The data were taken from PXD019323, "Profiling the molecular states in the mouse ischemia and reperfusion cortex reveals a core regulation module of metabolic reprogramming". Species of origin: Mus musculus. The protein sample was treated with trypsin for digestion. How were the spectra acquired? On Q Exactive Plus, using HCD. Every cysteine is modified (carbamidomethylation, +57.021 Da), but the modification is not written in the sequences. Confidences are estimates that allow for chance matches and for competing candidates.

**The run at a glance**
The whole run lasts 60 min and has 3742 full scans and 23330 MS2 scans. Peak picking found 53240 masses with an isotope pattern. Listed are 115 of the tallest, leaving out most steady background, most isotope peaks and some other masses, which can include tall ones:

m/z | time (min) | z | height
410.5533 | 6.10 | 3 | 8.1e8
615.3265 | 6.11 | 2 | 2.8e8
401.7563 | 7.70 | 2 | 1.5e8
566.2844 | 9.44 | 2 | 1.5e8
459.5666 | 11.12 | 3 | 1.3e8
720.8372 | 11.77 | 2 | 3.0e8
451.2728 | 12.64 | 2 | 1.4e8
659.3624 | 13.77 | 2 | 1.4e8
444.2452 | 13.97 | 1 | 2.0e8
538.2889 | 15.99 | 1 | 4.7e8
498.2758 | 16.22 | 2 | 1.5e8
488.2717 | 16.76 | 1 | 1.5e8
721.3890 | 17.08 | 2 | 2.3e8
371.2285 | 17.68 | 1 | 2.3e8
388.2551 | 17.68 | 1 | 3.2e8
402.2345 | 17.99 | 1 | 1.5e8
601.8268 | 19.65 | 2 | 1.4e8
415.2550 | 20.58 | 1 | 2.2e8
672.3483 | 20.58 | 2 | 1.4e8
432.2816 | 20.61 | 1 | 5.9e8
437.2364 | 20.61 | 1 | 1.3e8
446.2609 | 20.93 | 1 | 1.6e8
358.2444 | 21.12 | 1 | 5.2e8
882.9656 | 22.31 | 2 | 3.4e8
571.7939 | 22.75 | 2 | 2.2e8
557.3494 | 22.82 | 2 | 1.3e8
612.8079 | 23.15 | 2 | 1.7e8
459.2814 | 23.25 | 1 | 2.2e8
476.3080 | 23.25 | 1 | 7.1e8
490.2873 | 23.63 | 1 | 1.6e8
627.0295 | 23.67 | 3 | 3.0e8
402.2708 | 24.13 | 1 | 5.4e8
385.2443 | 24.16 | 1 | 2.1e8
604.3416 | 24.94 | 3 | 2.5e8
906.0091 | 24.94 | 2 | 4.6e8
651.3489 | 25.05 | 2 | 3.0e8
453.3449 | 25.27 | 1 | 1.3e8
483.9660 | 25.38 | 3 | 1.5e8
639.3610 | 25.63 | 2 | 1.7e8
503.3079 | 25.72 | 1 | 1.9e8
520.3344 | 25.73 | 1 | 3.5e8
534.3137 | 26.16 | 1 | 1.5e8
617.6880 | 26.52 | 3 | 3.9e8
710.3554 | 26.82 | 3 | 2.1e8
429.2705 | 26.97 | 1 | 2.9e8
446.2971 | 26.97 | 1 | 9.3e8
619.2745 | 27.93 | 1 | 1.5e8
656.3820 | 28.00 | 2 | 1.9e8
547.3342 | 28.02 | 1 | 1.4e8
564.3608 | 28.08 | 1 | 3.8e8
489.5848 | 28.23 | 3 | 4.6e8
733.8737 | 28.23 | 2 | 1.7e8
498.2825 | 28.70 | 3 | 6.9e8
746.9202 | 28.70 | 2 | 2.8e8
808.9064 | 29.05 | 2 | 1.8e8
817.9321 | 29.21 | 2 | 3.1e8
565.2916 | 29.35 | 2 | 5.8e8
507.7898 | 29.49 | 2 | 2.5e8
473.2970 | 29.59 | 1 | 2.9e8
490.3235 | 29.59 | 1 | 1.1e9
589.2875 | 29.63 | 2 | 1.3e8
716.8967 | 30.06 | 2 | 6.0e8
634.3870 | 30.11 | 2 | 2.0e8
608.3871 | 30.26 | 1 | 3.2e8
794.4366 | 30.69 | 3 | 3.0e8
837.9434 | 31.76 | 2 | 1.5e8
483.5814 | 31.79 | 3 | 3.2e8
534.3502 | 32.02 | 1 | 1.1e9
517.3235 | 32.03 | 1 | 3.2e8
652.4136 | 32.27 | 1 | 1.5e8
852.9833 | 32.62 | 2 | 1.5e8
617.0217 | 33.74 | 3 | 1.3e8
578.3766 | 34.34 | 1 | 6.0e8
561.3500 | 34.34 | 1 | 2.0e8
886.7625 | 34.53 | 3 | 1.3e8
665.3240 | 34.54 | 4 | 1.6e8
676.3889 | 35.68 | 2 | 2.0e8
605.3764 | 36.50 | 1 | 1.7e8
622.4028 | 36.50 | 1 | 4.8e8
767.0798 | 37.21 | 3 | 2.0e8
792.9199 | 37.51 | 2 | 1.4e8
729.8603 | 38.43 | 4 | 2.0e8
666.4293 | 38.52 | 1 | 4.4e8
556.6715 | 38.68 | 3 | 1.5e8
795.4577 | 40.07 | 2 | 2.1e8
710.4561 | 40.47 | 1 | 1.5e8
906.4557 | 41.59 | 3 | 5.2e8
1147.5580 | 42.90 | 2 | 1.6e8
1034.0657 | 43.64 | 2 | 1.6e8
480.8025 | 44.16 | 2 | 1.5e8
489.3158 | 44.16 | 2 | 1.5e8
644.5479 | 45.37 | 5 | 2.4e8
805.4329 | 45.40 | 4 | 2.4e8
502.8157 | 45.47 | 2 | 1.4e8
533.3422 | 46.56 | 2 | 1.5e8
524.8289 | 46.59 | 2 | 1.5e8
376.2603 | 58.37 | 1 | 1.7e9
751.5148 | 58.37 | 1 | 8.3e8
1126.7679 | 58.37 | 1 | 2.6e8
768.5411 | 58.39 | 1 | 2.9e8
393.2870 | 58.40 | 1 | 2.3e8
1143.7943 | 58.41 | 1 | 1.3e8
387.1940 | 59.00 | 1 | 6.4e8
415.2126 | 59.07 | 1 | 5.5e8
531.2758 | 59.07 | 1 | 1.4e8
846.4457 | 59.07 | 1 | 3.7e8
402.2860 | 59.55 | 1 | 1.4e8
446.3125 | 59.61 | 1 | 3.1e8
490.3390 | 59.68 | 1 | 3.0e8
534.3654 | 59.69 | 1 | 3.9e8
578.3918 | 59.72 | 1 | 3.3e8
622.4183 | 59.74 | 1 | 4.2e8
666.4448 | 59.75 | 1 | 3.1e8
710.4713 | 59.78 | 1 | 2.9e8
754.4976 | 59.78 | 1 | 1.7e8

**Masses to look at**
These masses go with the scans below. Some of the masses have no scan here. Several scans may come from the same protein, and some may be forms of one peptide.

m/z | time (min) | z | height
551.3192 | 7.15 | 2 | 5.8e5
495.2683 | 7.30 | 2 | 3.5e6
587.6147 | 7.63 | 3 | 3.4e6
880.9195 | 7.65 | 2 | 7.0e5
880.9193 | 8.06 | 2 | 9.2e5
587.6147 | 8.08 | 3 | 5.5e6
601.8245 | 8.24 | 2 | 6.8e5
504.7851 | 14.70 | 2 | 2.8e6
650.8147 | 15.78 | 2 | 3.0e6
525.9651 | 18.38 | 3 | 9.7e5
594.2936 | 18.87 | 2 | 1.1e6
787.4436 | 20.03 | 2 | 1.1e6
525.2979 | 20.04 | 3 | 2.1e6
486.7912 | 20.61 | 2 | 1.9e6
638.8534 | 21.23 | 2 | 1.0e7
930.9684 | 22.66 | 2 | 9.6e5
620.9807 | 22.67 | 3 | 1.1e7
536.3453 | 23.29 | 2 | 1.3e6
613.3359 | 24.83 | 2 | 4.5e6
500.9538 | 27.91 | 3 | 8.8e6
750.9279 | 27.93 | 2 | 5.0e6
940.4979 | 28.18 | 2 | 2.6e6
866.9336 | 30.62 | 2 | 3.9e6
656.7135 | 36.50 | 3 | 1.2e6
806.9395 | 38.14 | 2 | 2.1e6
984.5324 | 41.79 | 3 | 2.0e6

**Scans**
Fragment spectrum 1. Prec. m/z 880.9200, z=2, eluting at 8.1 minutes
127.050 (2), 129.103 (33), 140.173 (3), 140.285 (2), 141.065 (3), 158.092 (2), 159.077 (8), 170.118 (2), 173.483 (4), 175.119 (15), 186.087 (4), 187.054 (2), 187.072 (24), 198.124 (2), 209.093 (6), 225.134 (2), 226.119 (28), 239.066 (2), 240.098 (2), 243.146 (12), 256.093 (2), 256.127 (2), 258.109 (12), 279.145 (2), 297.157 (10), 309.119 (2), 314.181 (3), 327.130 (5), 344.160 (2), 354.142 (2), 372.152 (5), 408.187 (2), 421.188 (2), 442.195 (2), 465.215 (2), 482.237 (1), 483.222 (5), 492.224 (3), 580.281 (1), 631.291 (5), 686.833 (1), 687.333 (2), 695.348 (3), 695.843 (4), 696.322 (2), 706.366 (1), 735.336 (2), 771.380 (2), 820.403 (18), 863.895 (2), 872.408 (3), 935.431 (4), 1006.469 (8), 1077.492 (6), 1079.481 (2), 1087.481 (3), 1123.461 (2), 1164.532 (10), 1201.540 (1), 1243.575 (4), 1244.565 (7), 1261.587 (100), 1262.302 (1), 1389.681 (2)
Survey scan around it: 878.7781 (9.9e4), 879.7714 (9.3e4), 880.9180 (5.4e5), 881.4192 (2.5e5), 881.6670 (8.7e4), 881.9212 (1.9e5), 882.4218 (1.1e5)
Call: GEANKPSAADNK[+86.0368]AMDR
Estimated probability: 90%
Other contenders: none in contention
Peak identities: 1261.587 = y11; 187.072 = b2; 820.403 = y6; 175.119 = y1; 258.109 = b3; 243.146 = internal NK; 1164.532 = y10; 1006.469 = y8; 159.077 = a2; 1244.565 = y11-NH3; 1077.492 = y9; 372.152 = b4; 631.291 = y11²⁺; 483.222 = b5-NH3; 935.431 = y7; 186.087 = internal AN; 1243.575 = y11-H2O; 695.843 = y12²⁺ isotope; 695.348 = y12²⁺; 492.224 = y4; 872.408 = prec-NH3²⁺; 314.181 = internal ANK; 344.160 = a4; 158.092 = y1-NH3; 421.188 = y3; 1389.681 = y12; 442.195 = internal PSAAD; 354.142 = b4-H2O; 687.333 = y12-NH3²⁺ isotope; 240.098 = b3-H2O; 580.281 = b6-NH3; 686.833 = y12-NH3²⁺; 706.366 = y5; 482.237 = b5-H2O

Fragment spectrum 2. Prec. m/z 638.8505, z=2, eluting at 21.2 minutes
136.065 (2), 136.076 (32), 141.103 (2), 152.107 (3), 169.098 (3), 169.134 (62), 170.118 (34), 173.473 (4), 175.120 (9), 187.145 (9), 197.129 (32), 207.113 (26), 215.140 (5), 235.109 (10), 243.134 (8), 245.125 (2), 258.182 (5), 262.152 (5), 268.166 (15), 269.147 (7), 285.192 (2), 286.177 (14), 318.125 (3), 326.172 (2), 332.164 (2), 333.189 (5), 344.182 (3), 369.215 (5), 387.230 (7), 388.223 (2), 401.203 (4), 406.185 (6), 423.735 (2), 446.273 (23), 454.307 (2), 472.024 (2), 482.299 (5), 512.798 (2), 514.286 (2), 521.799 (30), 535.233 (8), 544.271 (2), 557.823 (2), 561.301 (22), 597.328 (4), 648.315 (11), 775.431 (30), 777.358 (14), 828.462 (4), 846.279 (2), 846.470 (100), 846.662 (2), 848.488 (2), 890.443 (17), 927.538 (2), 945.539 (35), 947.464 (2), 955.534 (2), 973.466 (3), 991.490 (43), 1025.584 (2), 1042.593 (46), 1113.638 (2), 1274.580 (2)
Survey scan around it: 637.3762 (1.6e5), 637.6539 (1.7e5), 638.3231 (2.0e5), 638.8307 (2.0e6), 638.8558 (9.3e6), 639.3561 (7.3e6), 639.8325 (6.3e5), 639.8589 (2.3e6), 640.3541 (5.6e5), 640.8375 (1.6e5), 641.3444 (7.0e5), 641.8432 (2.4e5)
Call: YAPVAK[+86.0368]DLASR
Estimated probability: 90%
Other contenders: none in contention
Peak identities: 846.470 = y7; 169.134 = internal PV-CO; 1042.593 = y9; 945.539 = y8; 136.076 = imm(Y); 197.129 = internal PV; 775.431 = y6; 521.799 = y9²⁺; 207.113 = a2; 446.273 = y4; 561.301 = y5; 268.166 = internal APV; 286.177 = internal AK[+86.0368]; 235.109 = b2; 175.120 = y1; 482.299 = internal PVAK[+86.0368]; 258.182 = internal AK[+86.0368]-CO; 333.189 = y3; 262.152 = y2; 828.462 = y7-H2O; 597.328 = internal PVAK[+86.0368]D; 401.203 = internal AK[+86.0368]D; 169.098 = internal AP; 245.125 = y2-NH3; 512.798 = y9-H2O²⁺; 141.103 = internal AP-CO; 544.271 = y5-NH3; 1113.638 = y10; 388.223 = y6²⁺; 514.286 = internal AK[+86.0368]DL; 423.735 = y7²⁺; 332.164 = b3

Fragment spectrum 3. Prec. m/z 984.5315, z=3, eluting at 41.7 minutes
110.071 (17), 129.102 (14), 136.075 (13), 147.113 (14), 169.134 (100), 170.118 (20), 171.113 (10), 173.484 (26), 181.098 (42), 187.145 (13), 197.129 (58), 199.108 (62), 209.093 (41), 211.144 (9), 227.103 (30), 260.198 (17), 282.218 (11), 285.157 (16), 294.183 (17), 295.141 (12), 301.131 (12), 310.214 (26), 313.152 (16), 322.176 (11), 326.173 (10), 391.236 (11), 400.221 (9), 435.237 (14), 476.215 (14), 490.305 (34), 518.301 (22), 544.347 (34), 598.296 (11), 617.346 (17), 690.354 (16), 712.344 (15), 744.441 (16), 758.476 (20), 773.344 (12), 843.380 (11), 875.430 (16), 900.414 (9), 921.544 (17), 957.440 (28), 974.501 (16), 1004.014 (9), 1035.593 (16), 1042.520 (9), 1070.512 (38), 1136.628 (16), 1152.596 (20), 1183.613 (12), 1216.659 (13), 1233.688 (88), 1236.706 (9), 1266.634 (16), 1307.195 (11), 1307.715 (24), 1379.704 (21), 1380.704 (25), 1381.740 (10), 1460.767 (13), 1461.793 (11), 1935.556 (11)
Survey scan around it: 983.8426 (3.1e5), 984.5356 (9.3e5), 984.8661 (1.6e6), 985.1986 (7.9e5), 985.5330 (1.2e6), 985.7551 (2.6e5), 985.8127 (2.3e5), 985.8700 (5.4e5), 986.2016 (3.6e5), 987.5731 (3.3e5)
Call: EPIPVLPTVHYNMGGIPTNYK[+86.0368]GQVLK
Estimated probability: 40%
Other contenders: another sequence or form, 60%
Peak identities: 1233.688 = y10; 199.108 = a2; 209.093 = b2-H2O; 544.347 = y5; 227.103 = b2; 310.214 = internal IPV; 518.301 = y8²⁺; 758.476 = y6; 921.544 = y7; 617.346 = y10²⁺; 110.071 = imm(H); 260.198 = y2; 1035.593 = y8; 1136.628 = y9; 313.152 = internal PTN; 285.157 = internal GQV; 712.344 = internal PTVHYN; 147.113 = y1; 435.237 = internal PTVH; 476.215 = internal PTNY; 129.102 = y1-H2O; 1216.659 = y10-NH3; 136.075 = imm(Y); 295.141 = internal PTN-H2O; 598.296 = internal PTVHY; 322.176 = b3-H2O; 400.221 = internal K[+86.0368]GQ

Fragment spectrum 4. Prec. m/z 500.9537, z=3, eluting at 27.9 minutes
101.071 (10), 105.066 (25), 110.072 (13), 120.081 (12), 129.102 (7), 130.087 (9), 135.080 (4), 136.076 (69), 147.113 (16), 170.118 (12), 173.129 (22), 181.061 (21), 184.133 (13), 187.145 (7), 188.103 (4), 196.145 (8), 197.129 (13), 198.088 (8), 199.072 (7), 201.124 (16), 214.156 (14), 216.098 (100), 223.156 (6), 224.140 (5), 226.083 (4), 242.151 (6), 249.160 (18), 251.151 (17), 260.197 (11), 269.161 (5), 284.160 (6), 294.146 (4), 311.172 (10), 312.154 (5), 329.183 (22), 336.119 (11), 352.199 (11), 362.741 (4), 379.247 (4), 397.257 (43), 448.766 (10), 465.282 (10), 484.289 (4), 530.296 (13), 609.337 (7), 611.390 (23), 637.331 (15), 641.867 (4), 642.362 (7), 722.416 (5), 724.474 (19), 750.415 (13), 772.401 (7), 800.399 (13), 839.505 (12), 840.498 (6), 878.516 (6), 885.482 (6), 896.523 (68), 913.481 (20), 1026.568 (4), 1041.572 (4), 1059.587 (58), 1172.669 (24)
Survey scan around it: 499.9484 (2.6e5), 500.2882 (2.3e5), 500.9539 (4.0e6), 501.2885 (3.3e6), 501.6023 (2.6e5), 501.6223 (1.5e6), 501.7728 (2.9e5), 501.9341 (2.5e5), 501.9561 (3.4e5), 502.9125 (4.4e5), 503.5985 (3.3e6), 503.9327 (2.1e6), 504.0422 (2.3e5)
Call: ISQLYGDLK[+86.0368]HLK
Estimated probability: 90%
Other contenders: none in contention
Peak identities: 216.098 = internal SQ; 136.076 = imm(Y); 896.523 = y7; 1059.587 = y8; 397.257 = y3; 1172.669 = y9; 611.390 = y4; 173.129 = a2; 329.183 = b3; 724.474 = y5; 251.151 = internal HL; 201.124 = b2; 147.113 = y1; 214.156 = internal QL-CO; 110.072 = imm(H); 530.296 = y8²⁺; 839.505 = y6; 336.119 = internal YGD; 352.199 = internal K[+86.0368]H; 260.197 = y2; 311.172 = b3-H2O; 101.071 = imm(Q); 465.282 = internal LK[+86.0368]H; 448.766 = y7²⁺; 130.087 = y1-NH3; 198.088 = internal SQ-H2O; 129.102 = y1-H2O; 642.362 = y10-NH3²⁺; 223.156 = internal HL-CO; 242.151 = internal QL; 878.516 = y7-H2O; 312.154 = b3-NH3; 641.867 = y10-H2O²⁺; 188.103 = internal SQ-CO; 1041.572 = y8-H2O; 362.741 = y5²⁺; 379.247 = y3-H2O

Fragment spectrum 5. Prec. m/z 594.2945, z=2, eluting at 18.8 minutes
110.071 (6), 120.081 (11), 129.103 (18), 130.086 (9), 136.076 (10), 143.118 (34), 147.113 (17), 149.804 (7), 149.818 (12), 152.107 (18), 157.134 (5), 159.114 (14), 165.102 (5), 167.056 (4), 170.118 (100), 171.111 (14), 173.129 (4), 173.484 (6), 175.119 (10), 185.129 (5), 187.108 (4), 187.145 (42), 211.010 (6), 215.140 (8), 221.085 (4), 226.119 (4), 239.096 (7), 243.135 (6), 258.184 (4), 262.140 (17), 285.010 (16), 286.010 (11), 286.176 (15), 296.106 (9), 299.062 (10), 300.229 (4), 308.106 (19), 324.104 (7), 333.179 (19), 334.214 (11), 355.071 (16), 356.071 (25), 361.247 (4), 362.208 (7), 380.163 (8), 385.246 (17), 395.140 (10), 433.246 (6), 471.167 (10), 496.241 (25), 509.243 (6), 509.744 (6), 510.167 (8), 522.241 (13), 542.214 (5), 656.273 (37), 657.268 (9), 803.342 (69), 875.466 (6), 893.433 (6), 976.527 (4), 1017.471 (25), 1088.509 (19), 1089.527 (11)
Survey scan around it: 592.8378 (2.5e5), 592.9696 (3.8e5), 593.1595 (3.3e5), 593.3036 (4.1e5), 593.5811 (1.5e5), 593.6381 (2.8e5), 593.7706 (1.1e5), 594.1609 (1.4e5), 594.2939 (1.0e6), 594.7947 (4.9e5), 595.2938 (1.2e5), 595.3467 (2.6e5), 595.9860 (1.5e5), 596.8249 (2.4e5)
Call: VAK[+86.0368]FCYADK
Estimated probability: 90%
Other contenders: none in contention
Peak identities: 803.342 = y6; 656.273 = y5; 143.118 = a2; 1017.471 = y7; 496.241 = y4; 1088.509 = y8; 333.179 = y3; 129.103 = y1-H2O; 385.246 = b3; 262.140 = y2; 147.113 = y1; 171.111 = b2; 522.241 = internal K[+86.0368]FC; 120.081 = imm(F); 136.076 = imm(Y); 395.140 = internal CYA; 471.167 = internal FCY; 130.086 = y1-NH3; 510.167 = internal CYAD; 433.246 = internal AK[+86.0368]F; 509.744 = y7²⁺ isotope; 509.243 = y7²⁺

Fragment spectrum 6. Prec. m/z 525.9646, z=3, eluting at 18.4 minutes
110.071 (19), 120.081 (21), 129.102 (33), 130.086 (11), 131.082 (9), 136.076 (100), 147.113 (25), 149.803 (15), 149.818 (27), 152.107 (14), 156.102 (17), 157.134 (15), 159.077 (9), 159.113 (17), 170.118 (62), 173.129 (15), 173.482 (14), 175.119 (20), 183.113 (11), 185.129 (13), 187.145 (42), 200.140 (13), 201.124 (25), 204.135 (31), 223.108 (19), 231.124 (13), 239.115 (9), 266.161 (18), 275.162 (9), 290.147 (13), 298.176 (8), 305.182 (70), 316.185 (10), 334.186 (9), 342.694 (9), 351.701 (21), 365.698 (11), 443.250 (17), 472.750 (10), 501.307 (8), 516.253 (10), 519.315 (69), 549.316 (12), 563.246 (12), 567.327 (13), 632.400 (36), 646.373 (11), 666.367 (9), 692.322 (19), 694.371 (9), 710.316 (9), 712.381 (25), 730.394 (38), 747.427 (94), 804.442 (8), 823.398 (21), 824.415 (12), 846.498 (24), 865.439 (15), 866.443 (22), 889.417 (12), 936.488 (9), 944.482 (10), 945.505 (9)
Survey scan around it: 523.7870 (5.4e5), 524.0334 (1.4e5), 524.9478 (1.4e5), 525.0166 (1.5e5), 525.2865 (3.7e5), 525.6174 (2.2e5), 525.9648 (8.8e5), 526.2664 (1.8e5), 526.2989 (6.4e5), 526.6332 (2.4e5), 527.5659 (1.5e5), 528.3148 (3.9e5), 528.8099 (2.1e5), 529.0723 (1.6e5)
Call: KHTLSYVDIK[+86.0368]TGK
Estimated probability: 90%
Other contenders: none in contention
Peak identities: 136.076 = imm(Y); 747.427 = y6; 305.182 = y3; 519.315 = y4; 730.394 = b6; 632.400 = y5; 129.102 = y1-H2O; 204.135 = y2; 201.124 = internal LS; 712.381 = b6-H2O; 147.113 = y1; 846.498 = y7; 110.071 = imm(H); 266.161 = b2; 443.250 = internal DIK[+86.0368]; 173.129 = internal LS-CO; 567.327 = b5; 549.316 = b5-H2O; 183.113 = internal LS-H2O; 365.698 = b6²⁺; 130.086 = y1-NH3; 944.482 = b8; 472.750 = b8²⁺; 316.185 = internal K[+86.0368]T; 239.115 = internal HT; 131.082 = internal TG-CO; 275.162 = b5-H2O²⁺; 159.077 = internal TG; 501.307 = y4-H2O; 298.176 = internal K[+86.0368]T-H2O

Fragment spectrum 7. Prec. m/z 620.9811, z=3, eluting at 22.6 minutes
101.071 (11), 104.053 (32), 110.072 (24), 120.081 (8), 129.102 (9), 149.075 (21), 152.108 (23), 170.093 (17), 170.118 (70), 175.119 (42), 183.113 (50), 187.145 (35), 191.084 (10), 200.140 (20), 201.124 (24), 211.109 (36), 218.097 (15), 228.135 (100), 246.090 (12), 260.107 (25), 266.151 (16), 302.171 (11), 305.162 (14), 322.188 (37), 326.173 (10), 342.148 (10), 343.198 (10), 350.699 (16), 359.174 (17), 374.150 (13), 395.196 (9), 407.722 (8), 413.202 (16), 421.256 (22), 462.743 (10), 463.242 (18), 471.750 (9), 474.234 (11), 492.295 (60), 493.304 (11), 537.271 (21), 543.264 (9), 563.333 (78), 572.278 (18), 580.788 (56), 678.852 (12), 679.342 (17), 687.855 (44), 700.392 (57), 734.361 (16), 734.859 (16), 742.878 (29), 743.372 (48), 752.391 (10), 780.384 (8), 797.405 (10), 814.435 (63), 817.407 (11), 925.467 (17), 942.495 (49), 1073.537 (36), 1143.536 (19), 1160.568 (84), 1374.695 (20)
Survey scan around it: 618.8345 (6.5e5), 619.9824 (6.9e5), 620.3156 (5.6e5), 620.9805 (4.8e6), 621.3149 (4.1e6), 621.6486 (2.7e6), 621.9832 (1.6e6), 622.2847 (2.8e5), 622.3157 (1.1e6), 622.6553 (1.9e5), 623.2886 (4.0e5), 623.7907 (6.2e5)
Call: LNMQK[+86.0368]SMQNHAAVFR
Estimated probability: 90%
Other contenders: none in contention
Peak identities: 228.135 = b2; 1160.568 = y10; 563.333 = y5; 814.435 = y7; 492.295 = y4; 700.392 = y6; 580.788 = y10²⁺; 942.495 = y8; 743.372 = y12-NH3²⁺; 687.855 = y11²⁺; 175.119 = y1; 322.188 = y2; 1073.537 = y9; 211.109 = b2-NH3; 104.053 = imm(M); 742.878 = y12-H2O²⁺; 260.107 = internal MQ; 110.072 = imm(H); 421.256 = y3; 537.271 = y9²⁺; 1374.695 = y11; 200.140 = a2; 1143.536 = b9-H2O; 463.242 = y8-NH3²⁺; 925.467 = y8-NH3; 679.342 = y11-NH3²⁺; 359.174 = b3; 350.699 = y6²⁺; 218.097 = internal NM-CO; 305.162 = y2-NH3; 374.150 = internal NMQ; 246.090 = internal NM; 678.852 = y11-H2O²⁺; 101.071 = imm(Q); 302.171 = internal K[+86.0368]S; 817.407 = y13²⁺; 343.198 = internal QK[+86.0368]; 342.148 = b3-NH3; 797.405 = y7-NH3; 471.750 = y8²⁺; 120.081 = imm(F); 407.722 = y7²⁺

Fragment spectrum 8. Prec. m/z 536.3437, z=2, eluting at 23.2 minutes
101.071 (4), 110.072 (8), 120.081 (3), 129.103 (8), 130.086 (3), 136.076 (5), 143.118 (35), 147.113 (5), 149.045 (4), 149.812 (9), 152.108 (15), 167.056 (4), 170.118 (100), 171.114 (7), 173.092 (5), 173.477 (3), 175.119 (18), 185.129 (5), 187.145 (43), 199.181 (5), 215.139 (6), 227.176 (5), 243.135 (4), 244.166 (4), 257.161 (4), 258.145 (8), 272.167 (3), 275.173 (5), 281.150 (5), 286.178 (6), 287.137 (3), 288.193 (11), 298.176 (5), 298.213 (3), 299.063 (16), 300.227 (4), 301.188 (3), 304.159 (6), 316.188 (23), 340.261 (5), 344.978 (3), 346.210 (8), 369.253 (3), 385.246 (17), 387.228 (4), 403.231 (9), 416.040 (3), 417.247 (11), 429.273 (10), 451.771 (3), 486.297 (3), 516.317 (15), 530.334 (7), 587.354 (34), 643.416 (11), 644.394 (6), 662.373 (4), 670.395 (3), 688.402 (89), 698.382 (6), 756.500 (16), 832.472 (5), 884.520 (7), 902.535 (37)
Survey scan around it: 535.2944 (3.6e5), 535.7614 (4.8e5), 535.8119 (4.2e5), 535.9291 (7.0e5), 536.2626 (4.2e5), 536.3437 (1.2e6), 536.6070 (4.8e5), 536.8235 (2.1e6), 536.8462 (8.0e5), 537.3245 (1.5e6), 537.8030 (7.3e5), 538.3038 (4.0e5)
Call: TK[+86.0368]LLIAAQK
Estimated probability: 90%
Other contenders: none in contention
Peak identities: 316.188 = b2; 756.500 = y7; 643.416 = y6; 288.193 = a2; 417.247 = y4; 429.273 = b3; 258.145 = y2-NH3; 129.103 = y1-H2O; 346.210 = y3; 530.334 = y5; 147.113 = y1; 298.176 = b2-H2O; 275.173 = y2; 257.161 = y2-H2O; 101.071 = imm(Q); 130.086 = y1-NH3

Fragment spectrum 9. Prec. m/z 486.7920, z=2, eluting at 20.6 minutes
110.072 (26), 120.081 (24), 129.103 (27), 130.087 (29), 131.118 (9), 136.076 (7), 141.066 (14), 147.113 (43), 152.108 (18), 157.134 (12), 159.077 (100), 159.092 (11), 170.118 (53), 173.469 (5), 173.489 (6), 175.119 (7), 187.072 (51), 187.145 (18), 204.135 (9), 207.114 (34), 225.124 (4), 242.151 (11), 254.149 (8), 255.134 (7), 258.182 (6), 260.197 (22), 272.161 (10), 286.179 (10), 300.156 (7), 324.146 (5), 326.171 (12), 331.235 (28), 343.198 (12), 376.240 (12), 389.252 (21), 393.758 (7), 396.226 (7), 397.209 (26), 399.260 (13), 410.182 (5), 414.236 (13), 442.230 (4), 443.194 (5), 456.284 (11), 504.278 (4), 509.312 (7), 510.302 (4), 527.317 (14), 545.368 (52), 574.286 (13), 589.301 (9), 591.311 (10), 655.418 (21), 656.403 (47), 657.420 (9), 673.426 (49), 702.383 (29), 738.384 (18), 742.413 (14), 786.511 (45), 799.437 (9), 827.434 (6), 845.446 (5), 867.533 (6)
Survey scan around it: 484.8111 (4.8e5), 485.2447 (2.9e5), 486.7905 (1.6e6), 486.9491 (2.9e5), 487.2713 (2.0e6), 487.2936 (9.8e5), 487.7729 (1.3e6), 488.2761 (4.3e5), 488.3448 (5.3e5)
Call: DALQK[+86.0368]ALK
Estimated probability: 90%
Other contenders: none in contention
Peak identities: 159.077 = a2; 545.368 = y4; 187.072 = b2; 673.426 = y5; 656.403 = y5-NH3; 786.511 = y6; 147.113 = y1; 130.087 = y1-NH3; 331.235 = y3; 129.103 = y1-H2O; 260.197 = y2; 527.317 = internal ALQK[+86.0368]; 399.260 = internal K[+86.0368]AL; 414.236 = internal QK[+86.0368]A; 343.198 = internal QK[+86.0368]; 242.151 = internal LQ; 456.284 = internal LQK[+86.0368]; 286.179 = internal K[+86.0368]A; 272.161 = a3; 393.758 = y6²⁺; 300.156 = b3; 258.182 = internal K[+86.0368]A-CO

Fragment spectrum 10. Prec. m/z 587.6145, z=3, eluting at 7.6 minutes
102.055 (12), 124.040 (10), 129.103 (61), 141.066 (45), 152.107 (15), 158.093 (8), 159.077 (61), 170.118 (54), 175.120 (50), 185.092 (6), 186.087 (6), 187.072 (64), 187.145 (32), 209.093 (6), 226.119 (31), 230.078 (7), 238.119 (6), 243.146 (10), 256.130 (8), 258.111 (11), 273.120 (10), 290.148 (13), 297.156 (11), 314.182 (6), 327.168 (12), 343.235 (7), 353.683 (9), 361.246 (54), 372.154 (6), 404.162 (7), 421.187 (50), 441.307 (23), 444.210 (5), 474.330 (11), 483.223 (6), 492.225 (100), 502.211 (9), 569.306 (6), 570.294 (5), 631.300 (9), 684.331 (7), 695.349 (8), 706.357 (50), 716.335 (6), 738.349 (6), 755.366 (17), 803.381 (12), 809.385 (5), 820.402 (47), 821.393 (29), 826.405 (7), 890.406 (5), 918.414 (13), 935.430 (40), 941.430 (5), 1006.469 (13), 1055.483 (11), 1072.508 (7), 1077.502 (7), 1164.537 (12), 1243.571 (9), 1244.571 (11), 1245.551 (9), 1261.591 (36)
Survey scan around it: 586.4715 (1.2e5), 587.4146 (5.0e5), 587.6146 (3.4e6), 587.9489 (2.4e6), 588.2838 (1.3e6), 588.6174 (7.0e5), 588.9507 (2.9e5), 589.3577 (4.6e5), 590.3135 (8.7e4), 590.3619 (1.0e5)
The same neutral mass as scan 1, in a different charge state and at about the same time. Recurring here: that scan's y6, y7, y8, y9, y10, y11, y11²⁺ and y12²⁺.
Call: GEANKPSAADNK[+86.0368]AMDR
Estimated probability: 90%
Other contenders: none in contention
Peak identities: 492.225 = y4; 187.072 = b2; 159.077 = a2; 175.120 = y1; 421.187 = y3; 706.357 = y5; 820.402 = y6; 935.430 = y7; 1261.591 = y11; 755.366 = b8; 290.148 = y2; 1006.469 = y8; 918.414 = y7-NH3; 327.168 = internal PSAA; 803.381 = y6-NH3; 1164.537 = y10; 102.055 = imm(E); 258.111 = b3; 1244.571 = y11-NH3; 1055.483 = b11; 243.146 = internal NK; 273.120 = y2-NH3; 1243.571 = y11-H2O; 353.683 = y5²⁺; 631.300 = y11²⁺; 695.349 = y12²⁺; 158.093 = y1-NH3; 256.130 = internal PSA; 230.078 = internal DN; 826.405 = b9; 1077.502 = y9; 684.331 = b7; 404.162 = y3-NH3; 372.154 = b4; 185.092 = internal PS; 238.119 = internal PSA-H2O; 483.223 = b5-NH3; 314.182 = internal ANK; 186.087 = internal AN; 738.349 = b8-NH3; 809.385 = b9-NH3; 444.210 = internal DNK[+86.0368]; 941.430 = b10

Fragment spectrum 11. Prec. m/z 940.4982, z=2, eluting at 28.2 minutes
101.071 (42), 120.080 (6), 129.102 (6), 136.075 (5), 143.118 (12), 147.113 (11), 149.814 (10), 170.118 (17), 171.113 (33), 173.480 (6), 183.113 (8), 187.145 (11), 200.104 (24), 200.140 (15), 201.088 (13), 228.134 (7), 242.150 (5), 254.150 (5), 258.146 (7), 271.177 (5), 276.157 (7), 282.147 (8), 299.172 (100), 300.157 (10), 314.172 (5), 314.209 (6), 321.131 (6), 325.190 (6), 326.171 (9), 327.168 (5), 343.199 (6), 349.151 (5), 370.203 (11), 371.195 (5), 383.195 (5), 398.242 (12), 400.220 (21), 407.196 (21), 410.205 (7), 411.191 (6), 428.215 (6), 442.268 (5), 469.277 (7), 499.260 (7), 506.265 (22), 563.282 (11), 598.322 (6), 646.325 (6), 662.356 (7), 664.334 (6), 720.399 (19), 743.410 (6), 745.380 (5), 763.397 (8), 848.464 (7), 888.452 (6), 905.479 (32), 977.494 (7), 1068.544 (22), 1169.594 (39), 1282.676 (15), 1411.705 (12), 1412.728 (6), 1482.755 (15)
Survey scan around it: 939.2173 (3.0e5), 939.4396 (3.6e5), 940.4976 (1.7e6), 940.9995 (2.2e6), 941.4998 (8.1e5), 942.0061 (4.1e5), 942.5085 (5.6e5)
Call: VAQVAEITYGQK[+86.0368]VMEK
Estimated probability: 90%
Other contenders: none in contention
Peak identities: 299.172 = b3; 101.071 = imm(Q); 1169.594 = y9; 171.113 = b2; 905.479 = y7; 200.104 = internal AQ; 506.265 = y4; 1068.544 = y8; 400.220 = internal GQK[+86.0368]; 407.196 = y3; 720.399 = y5; 1482.755 = y12; 200.140 = internal QV-CO; 1282.676 = y10; 201.088 = internal AE; 398.242 = b4; 1411.705 = y11; 143.118 = a2; 563.282 = internal YGQK[+86.0368]; 147.113 = y1; 300.157 = internal VAE; 282.147 = b3-NH3; 276.157 = y2; 848.464 = y6; 228.134 = internal QV; 469.277 = b5; 258.146 = y2-H2O; 598.322 = b6; 343.199 = internal QK[+86.0368]; 129.102 = y1-H2O; 428.215 = internal QVAE; 888.452 = y7-NH3; 314.209 = internal K[+86.0368]V; 271.177 = a3; 349.151 = internal YGQ; 442.268 = internal QK[+86.0368]V; 314.172 = internal AEI; 136.075 = imm(Y)

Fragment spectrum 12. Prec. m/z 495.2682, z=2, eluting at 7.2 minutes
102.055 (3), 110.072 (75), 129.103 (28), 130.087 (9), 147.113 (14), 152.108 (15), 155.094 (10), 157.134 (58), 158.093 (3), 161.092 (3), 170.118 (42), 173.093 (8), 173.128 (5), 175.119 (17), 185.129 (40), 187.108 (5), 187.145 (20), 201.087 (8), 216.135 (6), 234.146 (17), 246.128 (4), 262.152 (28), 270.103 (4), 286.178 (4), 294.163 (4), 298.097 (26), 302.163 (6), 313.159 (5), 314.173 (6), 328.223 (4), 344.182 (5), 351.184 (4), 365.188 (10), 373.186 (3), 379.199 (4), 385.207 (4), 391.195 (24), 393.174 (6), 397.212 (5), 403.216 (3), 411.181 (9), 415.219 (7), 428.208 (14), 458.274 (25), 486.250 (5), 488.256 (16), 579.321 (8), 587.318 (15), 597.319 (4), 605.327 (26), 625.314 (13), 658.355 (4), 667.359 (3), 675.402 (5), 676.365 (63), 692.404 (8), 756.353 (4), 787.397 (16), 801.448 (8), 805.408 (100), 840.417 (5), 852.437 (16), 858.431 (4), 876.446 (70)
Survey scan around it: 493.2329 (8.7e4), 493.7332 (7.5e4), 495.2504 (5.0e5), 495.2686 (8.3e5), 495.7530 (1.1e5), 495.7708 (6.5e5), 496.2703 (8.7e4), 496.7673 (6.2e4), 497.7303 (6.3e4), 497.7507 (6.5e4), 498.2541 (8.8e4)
Call: LAEAK[+86.0368]ESR
Estimated probability: 90%
Other contenders: none in contention
Peak identities: 805.408 = y6; 876.446 = y7; 676.365 = y5; 157.134 = a2; 185.129 = b2; 262.152 = y2; 605.327 = y4; 391.195 = y3; 175.119 = y1; 787.397 = y6-H2O; 587.318 = y4-H2O; 201.087 = internal AE; 173.093 = internal AE-CO; 415.219 = internal EAK[+86.0368]; 314.173 = b3; 397.212 = internal EAK[+86.0368]-H2O; 344.182 = internal K[+86.0368]E; 658.355 = y5-H2O; 858.431 = y7-H2O; 294.163 = y4-H2O²⁺; 385.207 = b4; 286.178 = a3; 373.186 = y3-H2O; 102.055 = imm(E); 158.093 = y1-NH3

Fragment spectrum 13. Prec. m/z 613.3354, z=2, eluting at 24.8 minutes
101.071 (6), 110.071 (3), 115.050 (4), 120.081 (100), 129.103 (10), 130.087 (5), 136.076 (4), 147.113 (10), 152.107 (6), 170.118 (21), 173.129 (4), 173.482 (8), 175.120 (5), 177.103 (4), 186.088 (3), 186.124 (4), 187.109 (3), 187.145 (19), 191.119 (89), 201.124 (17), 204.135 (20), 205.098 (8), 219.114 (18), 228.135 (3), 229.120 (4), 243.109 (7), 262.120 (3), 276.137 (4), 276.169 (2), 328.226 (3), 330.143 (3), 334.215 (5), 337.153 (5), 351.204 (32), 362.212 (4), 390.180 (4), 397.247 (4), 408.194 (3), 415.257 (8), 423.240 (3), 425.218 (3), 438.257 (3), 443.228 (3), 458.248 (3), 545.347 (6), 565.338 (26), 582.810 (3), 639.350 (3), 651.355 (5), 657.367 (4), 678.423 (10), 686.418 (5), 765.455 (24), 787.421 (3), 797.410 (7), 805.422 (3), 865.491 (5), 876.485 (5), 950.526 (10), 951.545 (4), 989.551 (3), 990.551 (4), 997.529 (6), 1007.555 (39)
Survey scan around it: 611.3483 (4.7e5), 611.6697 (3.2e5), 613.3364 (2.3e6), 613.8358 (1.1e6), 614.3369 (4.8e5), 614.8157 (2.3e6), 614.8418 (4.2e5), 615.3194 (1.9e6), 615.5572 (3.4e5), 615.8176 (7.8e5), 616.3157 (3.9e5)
Call: AFGGQSLK[+86.0368]FGK
Estimated probability: 90%
Other contenders: none in contention
Peak identities: 120.081 = imm(F); 191.119 = a2; 1007.555 = y9; 351.204 = y3; 565.338 = y4; 765.455 = y6; 204.135 = y2; 219.114 = b2; 201.124 = internal SL; 147.113 = y1; 129.103 = y1-H2O; 950.526 = y8; 678.423 = y5; 415.257 = internal SLK[+86.0368]; 205.098 = internal FG; 243.109 = internal GGQ; 101.071 = imm(Q); 130.087 = y1-NH3; 876.485 = y7-NH3; 334.215 = internal K[+86.0368]F-CO; 390.180 = internal FGGQ; 173.129 = internal SL-CO; 276.137 = b3; 397.247 = internal SLK[+86.0368]-H2O; 115.050 = internal GG; 362.212 = internal K[+86.0368]F; 186.124 = y2-H2O; 177.103 = internal FG-CO; 186.088 = internal GQ; 328.226 = internal LK[+86.0368]; 330.143 = internal GGQS; 262.120 = internal FGG; 989.551 = y9-H2O; 438.257 = y7-H2O²⁺; 187.109 = y2-NH3

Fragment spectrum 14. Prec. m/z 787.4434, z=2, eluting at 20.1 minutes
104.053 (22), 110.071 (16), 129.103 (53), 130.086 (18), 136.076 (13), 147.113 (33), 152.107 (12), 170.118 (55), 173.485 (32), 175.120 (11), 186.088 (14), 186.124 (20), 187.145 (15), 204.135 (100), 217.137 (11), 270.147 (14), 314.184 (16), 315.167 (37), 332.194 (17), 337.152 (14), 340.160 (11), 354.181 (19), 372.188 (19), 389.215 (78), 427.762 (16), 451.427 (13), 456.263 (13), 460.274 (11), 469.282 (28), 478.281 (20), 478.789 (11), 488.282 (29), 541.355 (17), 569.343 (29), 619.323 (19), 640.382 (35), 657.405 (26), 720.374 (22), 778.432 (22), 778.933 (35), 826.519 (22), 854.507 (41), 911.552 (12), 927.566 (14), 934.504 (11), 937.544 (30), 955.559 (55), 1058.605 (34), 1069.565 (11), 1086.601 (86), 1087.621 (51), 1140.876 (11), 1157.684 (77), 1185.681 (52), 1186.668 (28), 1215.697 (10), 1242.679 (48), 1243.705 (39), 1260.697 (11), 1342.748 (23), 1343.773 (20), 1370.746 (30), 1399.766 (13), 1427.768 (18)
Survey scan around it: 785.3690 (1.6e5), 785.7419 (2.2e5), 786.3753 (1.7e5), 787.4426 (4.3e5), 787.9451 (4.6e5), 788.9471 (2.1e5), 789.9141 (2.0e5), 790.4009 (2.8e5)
Call: RAEVLAK[+86.0368]TMVGQGK
Estimated probability: 90%
Other contenders: none in contention
Peak identities: 204.135 = y2; 1086.601 = b9; 389.215 = y4; 955.559 = b8; 129.103 = y1-H2O; 1185.681 = b10; 1242.679 = b11; 854.507 = b7; 315.167 = y3-NH3; 778.933 = prec-NH3²⁺; 640.382 = b6; 1058.605 = a9; 147.113 = y1; 937.544 = b8-H2O; 1370.746 = b12; 488.282 = y5; 569.343 = b5; 469.282 = b8-H2O²⁺; 1342.748 = a12; 104.053 = imm(M); 826.519 = a7; 778.432 = prec-H2O²⁺; 720.374 = y7; 478.281 = b8²⁺; 186.124 = y2-H2O; 619.323 = y6; 372.188 = y4-NH3; 130.086 = y1-NH3; 1427.768 = b13; 332.194 = y3; 427.762 = b7²⁺; 314.184 = y3-H2O; 186.088 = internal GQ; 927.566 = a8; 456.263 = b4; 1399.766 = y13-H2O; 1069.565 = b9-NH3; 340.160 = b3-NH3; 934.504 = y8

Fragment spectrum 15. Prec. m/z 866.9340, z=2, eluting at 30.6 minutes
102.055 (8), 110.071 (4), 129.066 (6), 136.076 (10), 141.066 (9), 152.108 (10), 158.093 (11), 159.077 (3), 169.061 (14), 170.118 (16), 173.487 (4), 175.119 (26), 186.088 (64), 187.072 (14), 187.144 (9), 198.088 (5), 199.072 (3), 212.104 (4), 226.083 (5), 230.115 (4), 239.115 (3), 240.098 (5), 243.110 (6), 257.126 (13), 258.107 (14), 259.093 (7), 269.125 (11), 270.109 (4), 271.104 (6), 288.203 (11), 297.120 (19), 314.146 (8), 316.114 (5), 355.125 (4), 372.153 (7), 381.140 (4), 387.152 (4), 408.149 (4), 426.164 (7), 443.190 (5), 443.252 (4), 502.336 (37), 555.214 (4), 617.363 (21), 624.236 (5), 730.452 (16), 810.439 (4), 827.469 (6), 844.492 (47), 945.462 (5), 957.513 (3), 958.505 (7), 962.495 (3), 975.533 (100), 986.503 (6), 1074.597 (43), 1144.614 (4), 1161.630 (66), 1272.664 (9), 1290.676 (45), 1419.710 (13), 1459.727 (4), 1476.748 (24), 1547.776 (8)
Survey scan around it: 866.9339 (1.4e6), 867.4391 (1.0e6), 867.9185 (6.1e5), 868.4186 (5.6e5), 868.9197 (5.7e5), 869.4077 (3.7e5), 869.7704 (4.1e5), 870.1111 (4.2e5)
Call: ANAGEESVMNLDK[+86.0368]LR
Estimated probability: 90%
Other contenders: none in contention
Peak identities: 975.533 = y7; 1161.630 = y9; 186.088 = b2; 844.492 = y6; 1290.676 = y10; 1074.597 = y8; 502.336 = y3; 175.119 = y1; 1476.748 = y12; 617.363 = y4; 297.120 = b4-NH3; 730.452 = y5; 187.072 = internal GE; 258.107 = internal AGE; 169.061 = b2-NH3; 257.126 = b3; 1419.710 = y11; 288.203 = y2; 158.093 = a2; 1272.664 = y10-H2O; 1547.776 = y13; 102.055 = imm(E); 314.146 = b4; 958.505 = y7-NH3; 426.164 = b5-NH3; 259.093 = internal EE; 372.153 = internal NAGE; 129.066 = internal AG; 827.469 = y6-NH3; 243.110 = internal NAG; 240.098 = b3-NH3; 316.114 = internal GEE; 443.190 = b5; 387.152 = internal AGEE; 443.252 = internal LDK[+86.0368]; 1144.614 = y9-NH3; 1459.727 = y12-NH3; 239.115 = b3-H2O; 159.077 = internal GE-CO; 957.513 = y7-H2O

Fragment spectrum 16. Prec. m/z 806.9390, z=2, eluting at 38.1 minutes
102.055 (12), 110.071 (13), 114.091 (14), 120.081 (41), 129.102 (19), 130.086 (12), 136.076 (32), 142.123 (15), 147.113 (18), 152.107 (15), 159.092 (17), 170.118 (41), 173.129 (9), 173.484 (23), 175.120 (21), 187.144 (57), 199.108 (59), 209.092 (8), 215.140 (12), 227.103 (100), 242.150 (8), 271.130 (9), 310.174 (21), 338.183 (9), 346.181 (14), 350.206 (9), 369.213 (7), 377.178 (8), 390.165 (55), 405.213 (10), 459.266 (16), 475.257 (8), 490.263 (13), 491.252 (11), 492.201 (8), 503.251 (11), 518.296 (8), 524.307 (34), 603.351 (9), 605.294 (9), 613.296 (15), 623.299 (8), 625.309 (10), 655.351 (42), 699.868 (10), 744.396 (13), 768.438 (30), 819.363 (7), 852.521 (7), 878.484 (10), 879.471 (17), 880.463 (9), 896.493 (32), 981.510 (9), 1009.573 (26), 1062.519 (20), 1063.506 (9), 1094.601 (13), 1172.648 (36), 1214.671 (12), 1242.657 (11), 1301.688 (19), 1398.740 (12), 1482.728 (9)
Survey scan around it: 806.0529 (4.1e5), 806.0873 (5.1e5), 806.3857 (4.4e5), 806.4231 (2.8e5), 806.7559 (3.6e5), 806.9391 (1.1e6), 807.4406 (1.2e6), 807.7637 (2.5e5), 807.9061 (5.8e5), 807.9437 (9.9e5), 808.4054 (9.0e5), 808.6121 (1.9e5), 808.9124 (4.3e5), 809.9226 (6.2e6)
Call: LTPEYLQLMK[+86.0368]YK
Estimated probability: 90%
Other contenders: none in contention
Peak identities: 187.144 = a2; 390.165 = internal PEY; 655.351 = y4; 1172.648 = y8; 524.307 = y3; 136.076 = imm(Y); 896.493 = y6; 768.438 = y5; 1009.573 = y7; 310.174 = y2; 1301.688 = y9; 129.102 = y1-H2O; 147.113 = y1; 879.471 = y6-NH3; 459.266 = internal LMK[+86.0368]; 744.396 = internal PEYLQL; 1398.740 = y10; 130.086 = y1-NH3; 215.140 = b2; 102.055 = imm(E); 503.251 = internal PEYL; 699.868 = y10²⁺; 405.213 = internal YLQ; 1482.728 = y11-NH3; 518.296 = internal YLQL

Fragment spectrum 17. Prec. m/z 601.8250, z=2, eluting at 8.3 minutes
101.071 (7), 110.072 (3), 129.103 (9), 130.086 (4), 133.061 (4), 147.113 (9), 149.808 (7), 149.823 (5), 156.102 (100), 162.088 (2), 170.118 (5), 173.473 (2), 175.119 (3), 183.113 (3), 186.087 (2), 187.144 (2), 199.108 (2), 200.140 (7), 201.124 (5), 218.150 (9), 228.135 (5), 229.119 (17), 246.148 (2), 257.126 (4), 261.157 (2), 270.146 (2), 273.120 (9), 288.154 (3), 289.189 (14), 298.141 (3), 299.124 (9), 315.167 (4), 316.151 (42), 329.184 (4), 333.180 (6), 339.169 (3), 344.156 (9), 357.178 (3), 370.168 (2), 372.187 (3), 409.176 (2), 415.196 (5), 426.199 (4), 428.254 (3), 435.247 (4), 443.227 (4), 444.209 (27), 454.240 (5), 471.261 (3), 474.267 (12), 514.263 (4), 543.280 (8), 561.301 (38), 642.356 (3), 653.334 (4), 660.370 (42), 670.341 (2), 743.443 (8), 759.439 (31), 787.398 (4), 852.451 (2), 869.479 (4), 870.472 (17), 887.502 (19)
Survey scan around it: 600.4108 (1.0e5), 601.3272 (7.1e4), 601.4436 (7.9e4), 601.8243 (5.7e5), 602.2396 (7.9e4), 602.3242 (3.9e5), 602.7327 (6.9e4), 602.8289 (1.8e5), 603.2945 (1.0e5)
Call: DK[+72.0211]QVVSGQAAK
Estimated probability: 90%
Other contenders: none in contention
Peak identities: 316.151 = b2; 660.370 = y7; 561.301 = y6; 759.439 = y8; 444.209 = b3; 887.502 = y9; 870.472 = y9-NH3; 289.189 = y3; 474.267 = y5; 218.150 = y2; 344.156 = internal SGQA; 129.103 = y1-H2O; 299.124 = b2-NH3; 273.120 = internal SGQ; 147.113 = y1; 543.280 = b4; 200.140 = y2-H2O; 101.071 = imm(Q); 228.135 = internal QV; 201.124 = y2-NH3; 435.247 = y9-H2O²⁺; 329.184 = internal K[+72.0211]Q; 426.199 = b3-H2O; 130.086 = y1-NH3; 257.126 = internal GQA; 869.479 = y9-H2O; 642.356 = b5; 298.141 = b2-H2O; 372.187 = internal VSGQ; 288.154 = a2; 428.254 = internal K[+72.0211]QV; 186.087 = internal GQ

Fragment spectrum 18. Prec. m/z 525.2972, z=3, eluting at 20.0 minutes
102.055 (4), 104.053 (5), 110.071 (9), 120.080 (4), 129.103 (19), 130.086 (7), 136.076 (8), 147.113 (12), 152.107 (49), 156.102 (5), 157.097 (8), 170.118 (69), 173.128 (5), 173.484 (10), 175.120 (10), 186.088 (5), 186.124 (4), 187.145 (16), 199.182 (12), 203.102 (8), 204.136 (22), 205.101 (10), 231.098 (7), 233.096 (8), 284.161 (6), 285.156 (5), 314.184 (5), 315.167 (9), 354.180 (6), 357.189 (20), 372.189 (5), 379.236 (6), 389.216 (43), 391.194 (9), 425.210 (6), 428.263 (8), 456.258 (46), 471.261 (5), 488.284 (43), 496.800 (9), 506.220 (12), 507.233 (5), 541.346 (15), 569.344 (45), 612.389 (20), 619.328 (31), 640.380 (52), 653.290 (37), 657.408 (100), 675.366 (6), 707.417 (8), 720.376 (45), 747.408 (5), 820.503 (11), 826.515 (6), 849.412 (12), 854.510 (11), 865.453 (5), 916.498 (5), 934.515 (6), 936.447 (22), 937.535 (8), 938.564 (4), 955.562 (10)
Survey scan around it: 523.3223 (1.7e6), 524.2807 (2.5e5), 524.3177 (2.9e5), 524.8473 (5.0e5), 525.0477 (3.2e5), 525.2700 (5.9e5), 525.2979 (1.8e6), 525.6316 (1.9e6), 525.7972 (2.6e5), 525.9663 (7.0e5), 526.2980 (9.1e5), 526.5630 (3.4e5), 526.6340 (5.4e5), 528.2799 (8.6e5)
The same neutral mass as scan 14, at another charge and at about the same time. Recurring here: scan 14's b8, y1, y2, y4, y5, y6, y7 and y8.
Call: RAEVLAK[+86.0368]TMVGQGK
Estimated probability: 90%
Other contenders: none in contention
Peak identities: 640.380 = b6; 456.258 = b4; 720.376 = y7; 569.344 = b5; 389.216 = y4; 488.284 = y5; 619.328 = y6; 204.136 = y2; 357.189 = b3; 612.389 = a6; 129.103 = y1-H2O; 541.346 = a5; 147.113 = y1; 854.510 = b7; 205.101 = internal TM-CO; 955.562 = b8; 315.167 = y3-NH3; 428.263 = a4; 233.096 = internal TM; 157.097 = internal VG; 130.086 = y1-NH3; 826.515 = a7; 934.515 = y8; 471.261 = y5-NH3; 104.053 = imm(M); 372.189 = y4-NH3; 314.184 = y3-H2O; 285.156 = internal VGQ; 916.498 = y8-H2O; 186.088 = internal GQ; 102.055 = imm(E); 186.124 = y2-H2O

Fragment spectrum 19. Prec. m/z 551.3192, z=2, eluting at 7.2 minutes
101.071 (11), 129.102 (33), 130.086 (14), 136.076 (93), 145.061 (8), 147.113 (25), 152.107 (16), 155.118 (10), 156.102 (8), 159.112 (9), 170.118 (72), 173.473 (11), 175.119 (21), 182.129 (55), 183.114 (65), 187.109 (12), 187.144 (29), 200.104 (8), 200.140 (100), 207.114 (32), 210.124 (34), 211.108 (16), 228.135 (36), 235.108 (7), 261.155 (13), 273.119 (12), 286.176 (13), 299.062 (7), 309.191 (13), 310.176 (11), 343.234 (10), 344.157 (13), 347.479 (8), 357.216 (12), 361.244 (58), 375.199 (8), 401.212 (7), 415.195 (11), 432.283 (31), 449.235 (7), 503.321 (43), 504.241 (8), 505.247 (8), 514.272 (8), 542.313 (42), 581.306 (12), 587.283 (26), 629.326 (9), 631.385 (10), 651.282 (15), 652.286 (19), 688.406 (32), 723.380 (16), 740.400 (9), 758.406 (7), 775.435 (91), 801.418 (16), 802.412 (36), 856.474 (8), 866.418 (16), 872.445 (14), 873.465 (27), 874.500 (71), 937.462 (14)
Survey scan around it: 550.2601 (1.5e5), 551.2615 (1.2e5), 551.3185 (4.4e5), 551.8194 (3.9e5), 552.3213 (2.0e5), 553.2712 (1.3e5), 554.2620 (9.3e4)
Call: QVVSGQAAK[+86.0368]K
Estimated probability: 90%
Other contenders: none in contention
Peak identities: 200.140 = a2; 775.435 = y7; 874.500 = y8; 361.244 = y2; 503.321 = y4; 542.313 = prec-H2O²⁺; 228.135 = b2; 210.124 = b2-H2O; 129.102 = y1-H2O; 688.406 = y6; 432.283 = y3; 147.113 = y1; 723.380 = b8-H2O; 211.108 = b2-NH3; 130.086 = y1-NH3; 309.191 = b3-H2O; 344.157 = internal SGQA; 286.176 = internal AK[+86.0368]; 273.119 = internal SGQ; 581.306 = b6-H2O; 357.216 = internal AAK[+86.0368]; 187.109 = internal VS; 101.071 = a1; 310.176 = b3-NH3; 343.234 = y2-H2O; 631.385 = y5; 159.112 = internal VS-CO; 145.061 = internal SG; 200.104 = internal QA; 758.406 = y7-NH3

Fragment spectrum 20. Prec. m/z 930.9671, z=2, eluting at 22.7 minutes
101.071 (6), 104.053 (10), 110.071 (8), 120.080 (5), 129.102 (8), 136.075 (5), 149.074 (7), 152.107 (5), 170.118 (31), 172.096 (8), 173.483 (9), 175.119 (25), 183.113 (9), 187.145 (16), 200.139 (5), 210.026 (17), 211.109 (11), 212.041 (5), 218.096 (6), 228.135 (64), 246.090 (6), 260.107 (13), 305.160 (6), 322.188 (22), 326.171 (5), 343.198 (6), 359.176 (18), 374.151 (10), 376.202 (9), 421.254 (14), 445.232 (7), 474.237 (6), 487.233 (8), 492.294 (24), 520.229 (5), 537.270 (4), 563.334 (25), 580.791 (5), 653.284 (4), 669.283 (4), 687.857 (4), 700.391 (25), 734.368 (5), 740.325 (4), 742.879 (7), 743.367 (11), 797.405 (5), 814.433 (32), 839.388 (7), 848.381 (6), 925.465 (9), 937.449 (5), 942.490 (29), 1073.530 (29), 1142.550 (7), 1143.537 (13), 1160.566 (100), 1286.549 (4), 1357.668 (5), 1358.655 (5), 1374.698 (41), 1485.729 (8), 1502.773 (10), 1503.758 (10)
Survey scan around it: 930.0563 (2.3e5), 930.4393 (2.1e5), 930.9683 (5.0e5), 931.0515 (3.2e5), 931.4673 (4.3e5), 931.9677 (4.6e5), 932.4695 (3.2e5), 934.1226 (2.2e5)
The same neutral mass as scan 7, in a different charge state and at about the same time. Shared peaks include that scan's y7, y8, y9, y9²⁺, y10, y10²⁺, y11 and y11²⁺.
Call: LNMQK[+86.0368]SMQNHAAVFR
Estimated probability: 90%
Other contenders: none in contention
Peak identities: 1160.566 = y10; 228.135 = b2; 1374.698 = y11; 814.433 = y7; 1073.530 = y9; 942.490 = y8; 563.334 = y5; 175.119 = y1; 700.391 = y6; 492.294 = y4; 322.188 = y2; 359.176 = b3; 421.254 = y3; 260.107 = internal MQ; 1143.537 = b9-H2O; 211.109 = b2-NH3; 743.367 = y12-NH3²⁺; 374.151 = internal NMQ; 104.053 = imm(M); 925.465 = y8-NH3; 110.071 = imm(H); 487.233 = b4; 1485.729 = y12-NH3; 742.879 = y12-H2O²⁺; 1142.550 = y10-H2O; 474.237 = internal MQK[+86.0368]; 101.071 = imm(Q); 305.160 = y2-NH3; 218.096 = internal NM-CO; 246.090 = internal NM; 343.198 = internal QK[+86.0368]; 120.080 = imm(F); 797.405 = y7-NH3; 1357.668 = y11-NH3; 580.791 = y10²⁺; 200.139 = a2; 687.857 = y11²⁺; 537.270 = y9²⁺

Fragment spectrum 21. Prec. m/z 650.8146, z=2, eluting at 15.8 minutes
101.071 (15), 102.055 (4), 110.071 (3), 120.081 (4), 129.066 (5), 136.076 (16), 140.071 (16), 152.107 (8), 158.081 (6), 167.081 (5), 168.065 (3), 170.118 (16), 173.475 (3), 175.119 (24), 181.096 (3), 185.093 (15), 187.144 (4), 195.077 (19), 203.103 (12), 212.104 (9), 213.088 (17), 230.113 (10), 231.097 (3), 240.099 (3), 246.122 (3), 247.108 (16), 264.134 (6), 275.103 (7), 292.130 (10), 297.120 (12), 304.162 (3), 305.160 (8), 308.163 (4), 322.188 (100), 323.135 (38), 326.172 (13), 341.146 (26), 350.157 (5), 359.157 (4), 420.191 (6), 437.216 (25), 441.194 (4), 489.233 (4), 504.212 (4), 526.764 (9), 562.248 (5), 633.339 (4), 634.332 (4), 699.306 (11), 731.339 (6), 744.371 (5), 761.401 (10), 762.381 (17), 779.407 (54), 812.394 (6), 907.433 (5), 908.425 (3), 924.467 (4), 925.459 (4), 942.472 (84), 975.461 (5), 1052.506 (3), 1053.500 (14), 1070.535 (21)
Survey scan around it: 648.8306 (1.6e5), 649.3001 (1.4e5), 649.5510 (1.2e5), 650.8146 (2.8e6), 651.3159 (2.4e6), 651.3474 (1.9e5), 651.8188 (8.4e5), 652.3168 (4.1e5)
Call: ETQYQK[+86.0368]DFR
Estimated probability: 90%
Other contenders: none in contention
Peak identities: 322.188 = y2; 942.472 = y6; 779.407 = y5; 341.146 = b3-H2O; 437.216 = y3; 175.119 = y1; 1070.535 = y7; 762.381 = y5-NH3; 213.088 = b2-H2O; 136.076 = imm(Y); 101.071 = imm(Q); 1053.500 = y7-NH3; 203.103 = a2; 230.113 = internal TQ; 292.130 = internal QY; 761.401 = y5-H2O; 526.764 = y7-H2O²⁺; 212.104 = internal TQ-H2O; 305.160 = y2-NH3; 264.134 = internal QY-CO; 420.191 = y3-NH3; 359.157 = b3; 924.467 = y6-H2O; 633.339 = y4-H2O; 120.081 = imm(F); 504.212 = b4-H2O; 102.055 = a1; 231.097 = b2

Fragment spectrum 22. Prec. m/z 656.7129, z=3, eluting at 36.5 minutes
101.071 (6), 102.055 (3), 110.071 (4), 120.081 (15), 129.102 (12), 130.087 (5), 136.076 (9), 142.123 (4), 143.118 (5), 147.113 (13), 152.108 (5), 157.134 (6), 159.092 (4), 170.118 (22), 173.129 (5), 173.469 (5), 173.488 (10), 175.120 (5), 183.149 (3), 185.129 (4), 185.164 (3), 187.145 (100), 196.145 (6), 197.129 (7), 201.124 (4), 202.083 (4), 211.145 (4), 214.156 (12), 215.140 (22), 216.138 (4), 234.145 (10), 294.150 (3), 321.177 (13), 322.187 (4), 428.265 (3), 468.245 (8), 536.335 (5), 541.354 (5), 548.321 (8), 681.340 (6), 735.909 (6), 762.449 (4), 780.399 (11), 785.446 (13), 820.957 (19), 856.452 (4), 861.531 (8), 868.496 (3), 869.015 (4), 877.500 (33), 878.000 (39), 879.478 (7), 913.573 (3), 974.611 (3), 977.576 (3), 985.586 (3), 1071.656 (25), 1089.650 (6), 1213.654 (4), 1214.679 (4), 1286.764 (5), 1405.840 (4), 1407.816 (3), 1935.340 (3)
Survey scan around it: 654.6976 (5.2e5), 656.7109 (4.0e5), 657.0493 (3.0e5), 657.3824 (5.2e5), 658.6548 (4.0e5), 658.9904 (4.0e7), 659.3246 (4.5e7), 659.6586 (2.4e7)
Call: TILAVTRPFISSK[+86.0368]FSSK
Estimated probability: 85%
Other contenders: another sequence or form, 15%
Peak identities: 187.145 = a2; 878.000 = y15²⁺ isotope; 877.500 = y15²⁺; 215.140 = b2; 820.957 = y14²⁺; 120.081 = imm(F); 147.113 = y1; 785.446 = y13²⁺; 321.177 = y3; 129.102 = y1-H2O; 234.145 = y2; 468.245 = y4; 197.129 = b2-H2O; 735.909 = y12²⁺; 157.134 = internal LA-CO; 1286.764 = b12; 173.129 = internal VT-CO; 130.087 = y1-NH3; 856.452 = y7; 201.124 = internal VT; 216.138 = y2-H2O; 1213.654 = y10; 185.129 = internal LA; 868.496 = y15-H2O²⁺; 428.265 = internal AVTR

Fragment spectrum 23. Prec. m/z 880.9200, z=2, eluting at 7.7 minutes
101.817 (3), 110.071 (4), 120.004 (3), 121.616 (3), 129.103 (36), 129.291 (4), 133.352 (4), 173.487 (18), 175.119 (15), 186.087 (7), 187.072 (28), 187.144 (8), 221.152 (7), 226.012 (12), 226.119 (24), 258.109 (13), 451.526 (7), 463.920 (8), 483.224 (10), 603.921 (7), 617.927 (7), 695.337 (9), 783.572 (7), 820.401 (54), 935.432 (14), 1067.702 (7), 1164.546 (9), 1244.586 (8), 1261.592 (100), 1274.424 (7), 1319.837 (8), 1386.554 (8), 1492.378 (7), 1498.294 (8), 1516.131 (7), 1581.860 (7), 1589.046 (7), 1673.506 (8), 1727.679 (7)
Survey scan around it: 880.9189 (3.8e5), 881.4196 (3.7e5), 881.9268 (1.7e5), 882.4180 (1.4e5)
The same precursor as scan 1 and at about the same time. The peaks in common include scan 1's b2, b3, y1, y6, y7, y10, y11 and y12²⁺.
Call: GEANKPSAADNK[+86.0368]AMDR
Estimated probability: 85%
Other contenders: another sequence or form, 15%
Peak identities: 1261.592 = y11; 820.401 = y6; 187.072 = b2; 175.119 = y1; 935.432 = y7; 258.109 = b3; 483.224 = b5-NH3; 1164.546 = y10; 695.337 = y12²⁺; 186.087 = internal AN

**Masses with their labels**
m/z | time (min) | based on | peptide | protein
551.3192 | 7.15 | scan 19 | QVVSGQAAK[+86.0368]K | Map6
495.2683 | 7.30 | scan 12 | LAEAK[+86.0368]ESR | Map6
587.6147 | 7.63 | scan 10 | GEANKPSAADNK[+86.0368]AMDR | Map6
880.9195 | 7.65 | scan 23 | GEANKPSAADNK[+86.0368]AMDR | Map6
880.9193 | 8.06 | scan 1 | GEANKPSAADNK[+86.0368]AMDR | Map6
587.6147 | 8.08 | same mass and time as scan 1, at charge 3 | GEANKPSAADNK[+86.0368]AMDR | Map6
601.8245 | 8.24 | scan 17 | DK[+72.0211]QVVSGQAAK | Map6
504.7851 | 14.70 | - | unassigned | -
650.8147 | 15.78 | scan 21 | ETQYQK[+86.0368]DFR | Map6
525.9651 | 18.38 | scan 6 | KHTLSYVDIK[+86.0368]TGK | Sdha
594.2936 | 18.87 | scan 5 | VAK[+86.0368]FCYADK | Aldh4a1
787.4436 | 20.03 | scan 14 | RAEVLAK[+86.0368]TMVGQGK | Aldh4a1
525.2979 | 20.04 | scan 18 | RAEVLAK[+86.0368]TMVGQGK | Aldh4a1
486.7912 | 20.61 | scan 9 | DALQK[+86.0368]ALK | Aldh4a1
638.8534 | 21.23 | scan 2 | YAPVAK[+86.0368]DLASR | Sdha
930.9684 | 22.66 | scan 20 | LNMQK[+86.0368]SMQNHAAVFR | Sdha
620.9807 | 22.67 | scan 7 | LNMQK[+86.0368]SMQNHAAVFR | Sdha
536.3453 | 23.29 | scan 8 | TK[+86.0368]LLIAAQK | Erlin2 (or a close relative)
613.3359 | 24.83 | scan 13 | AFGGQSLK[+86.0368]FGK | Sdha
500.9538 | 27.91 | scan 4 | ISQLYGDLK[+86.0368]HLK | Sdha
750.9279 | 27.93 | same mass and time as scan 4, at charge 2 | ISQLYGDLK[+86.0368]HLK | Sdha
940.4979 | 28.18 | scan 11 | VAQVAEITYGQK[+86.0368]VMEK | Erlin2
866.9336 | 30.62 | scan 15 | ANAGEESVMNLDK[+86.0368]LR | Sdha
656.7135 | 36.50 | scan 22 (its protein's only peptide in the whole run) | TILAVTRPFISSK[+86.0368]FSSK | Prune2 (rests on one peptide)
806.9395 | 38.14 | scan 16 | LTPEYLQLMK[+86.0368]YK | Erlin2
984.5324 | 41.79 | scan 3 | EPIPVLPTVHYNMGGIPTNYK[+86.0368]GQVLK (only a guess) | Sdha, if the peptide is right

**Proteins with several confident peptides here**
- Scans 1, 10, 12, 17, 19, 21 and 23: 5 peptides of Microtubule-associated protein 6 (Map6, Q7TSJ2). These scans cover residues 151-159, 471-486, 528-539 and 563-570 of its 906 residues.
- Scans 2, 4, 6, 7, 13, 15 and 20: 6 peptides of Succinate dehydrogenase [ubiquinone] flavoprotein subunit, mitochondrial (Sdha, Q8K2B3). These scans cover residues 172-182, 330-340, 486-500, 513-527, 539-550 and 624-636 of its 664 residues. Scan 3 may belong here too.
- Scans 5, 9, 14 and 18: 3 peptides of Delta-1-pyrroline-5-carboxylate dehydrogenase, mitochondrial (Aldh4a1, Q8CHT0). These scans cover residues 47-54, 90-98 and 139-152 of its 562 residues.
- Scans 8, 11 and 16: 3 peptides of Erlin-2 (Erlin2, Q8BFZ9). These scans cover residues 191-199, 221-236 and 276-287 of its 340 residues. 1 of the peptides could also come from a close relative.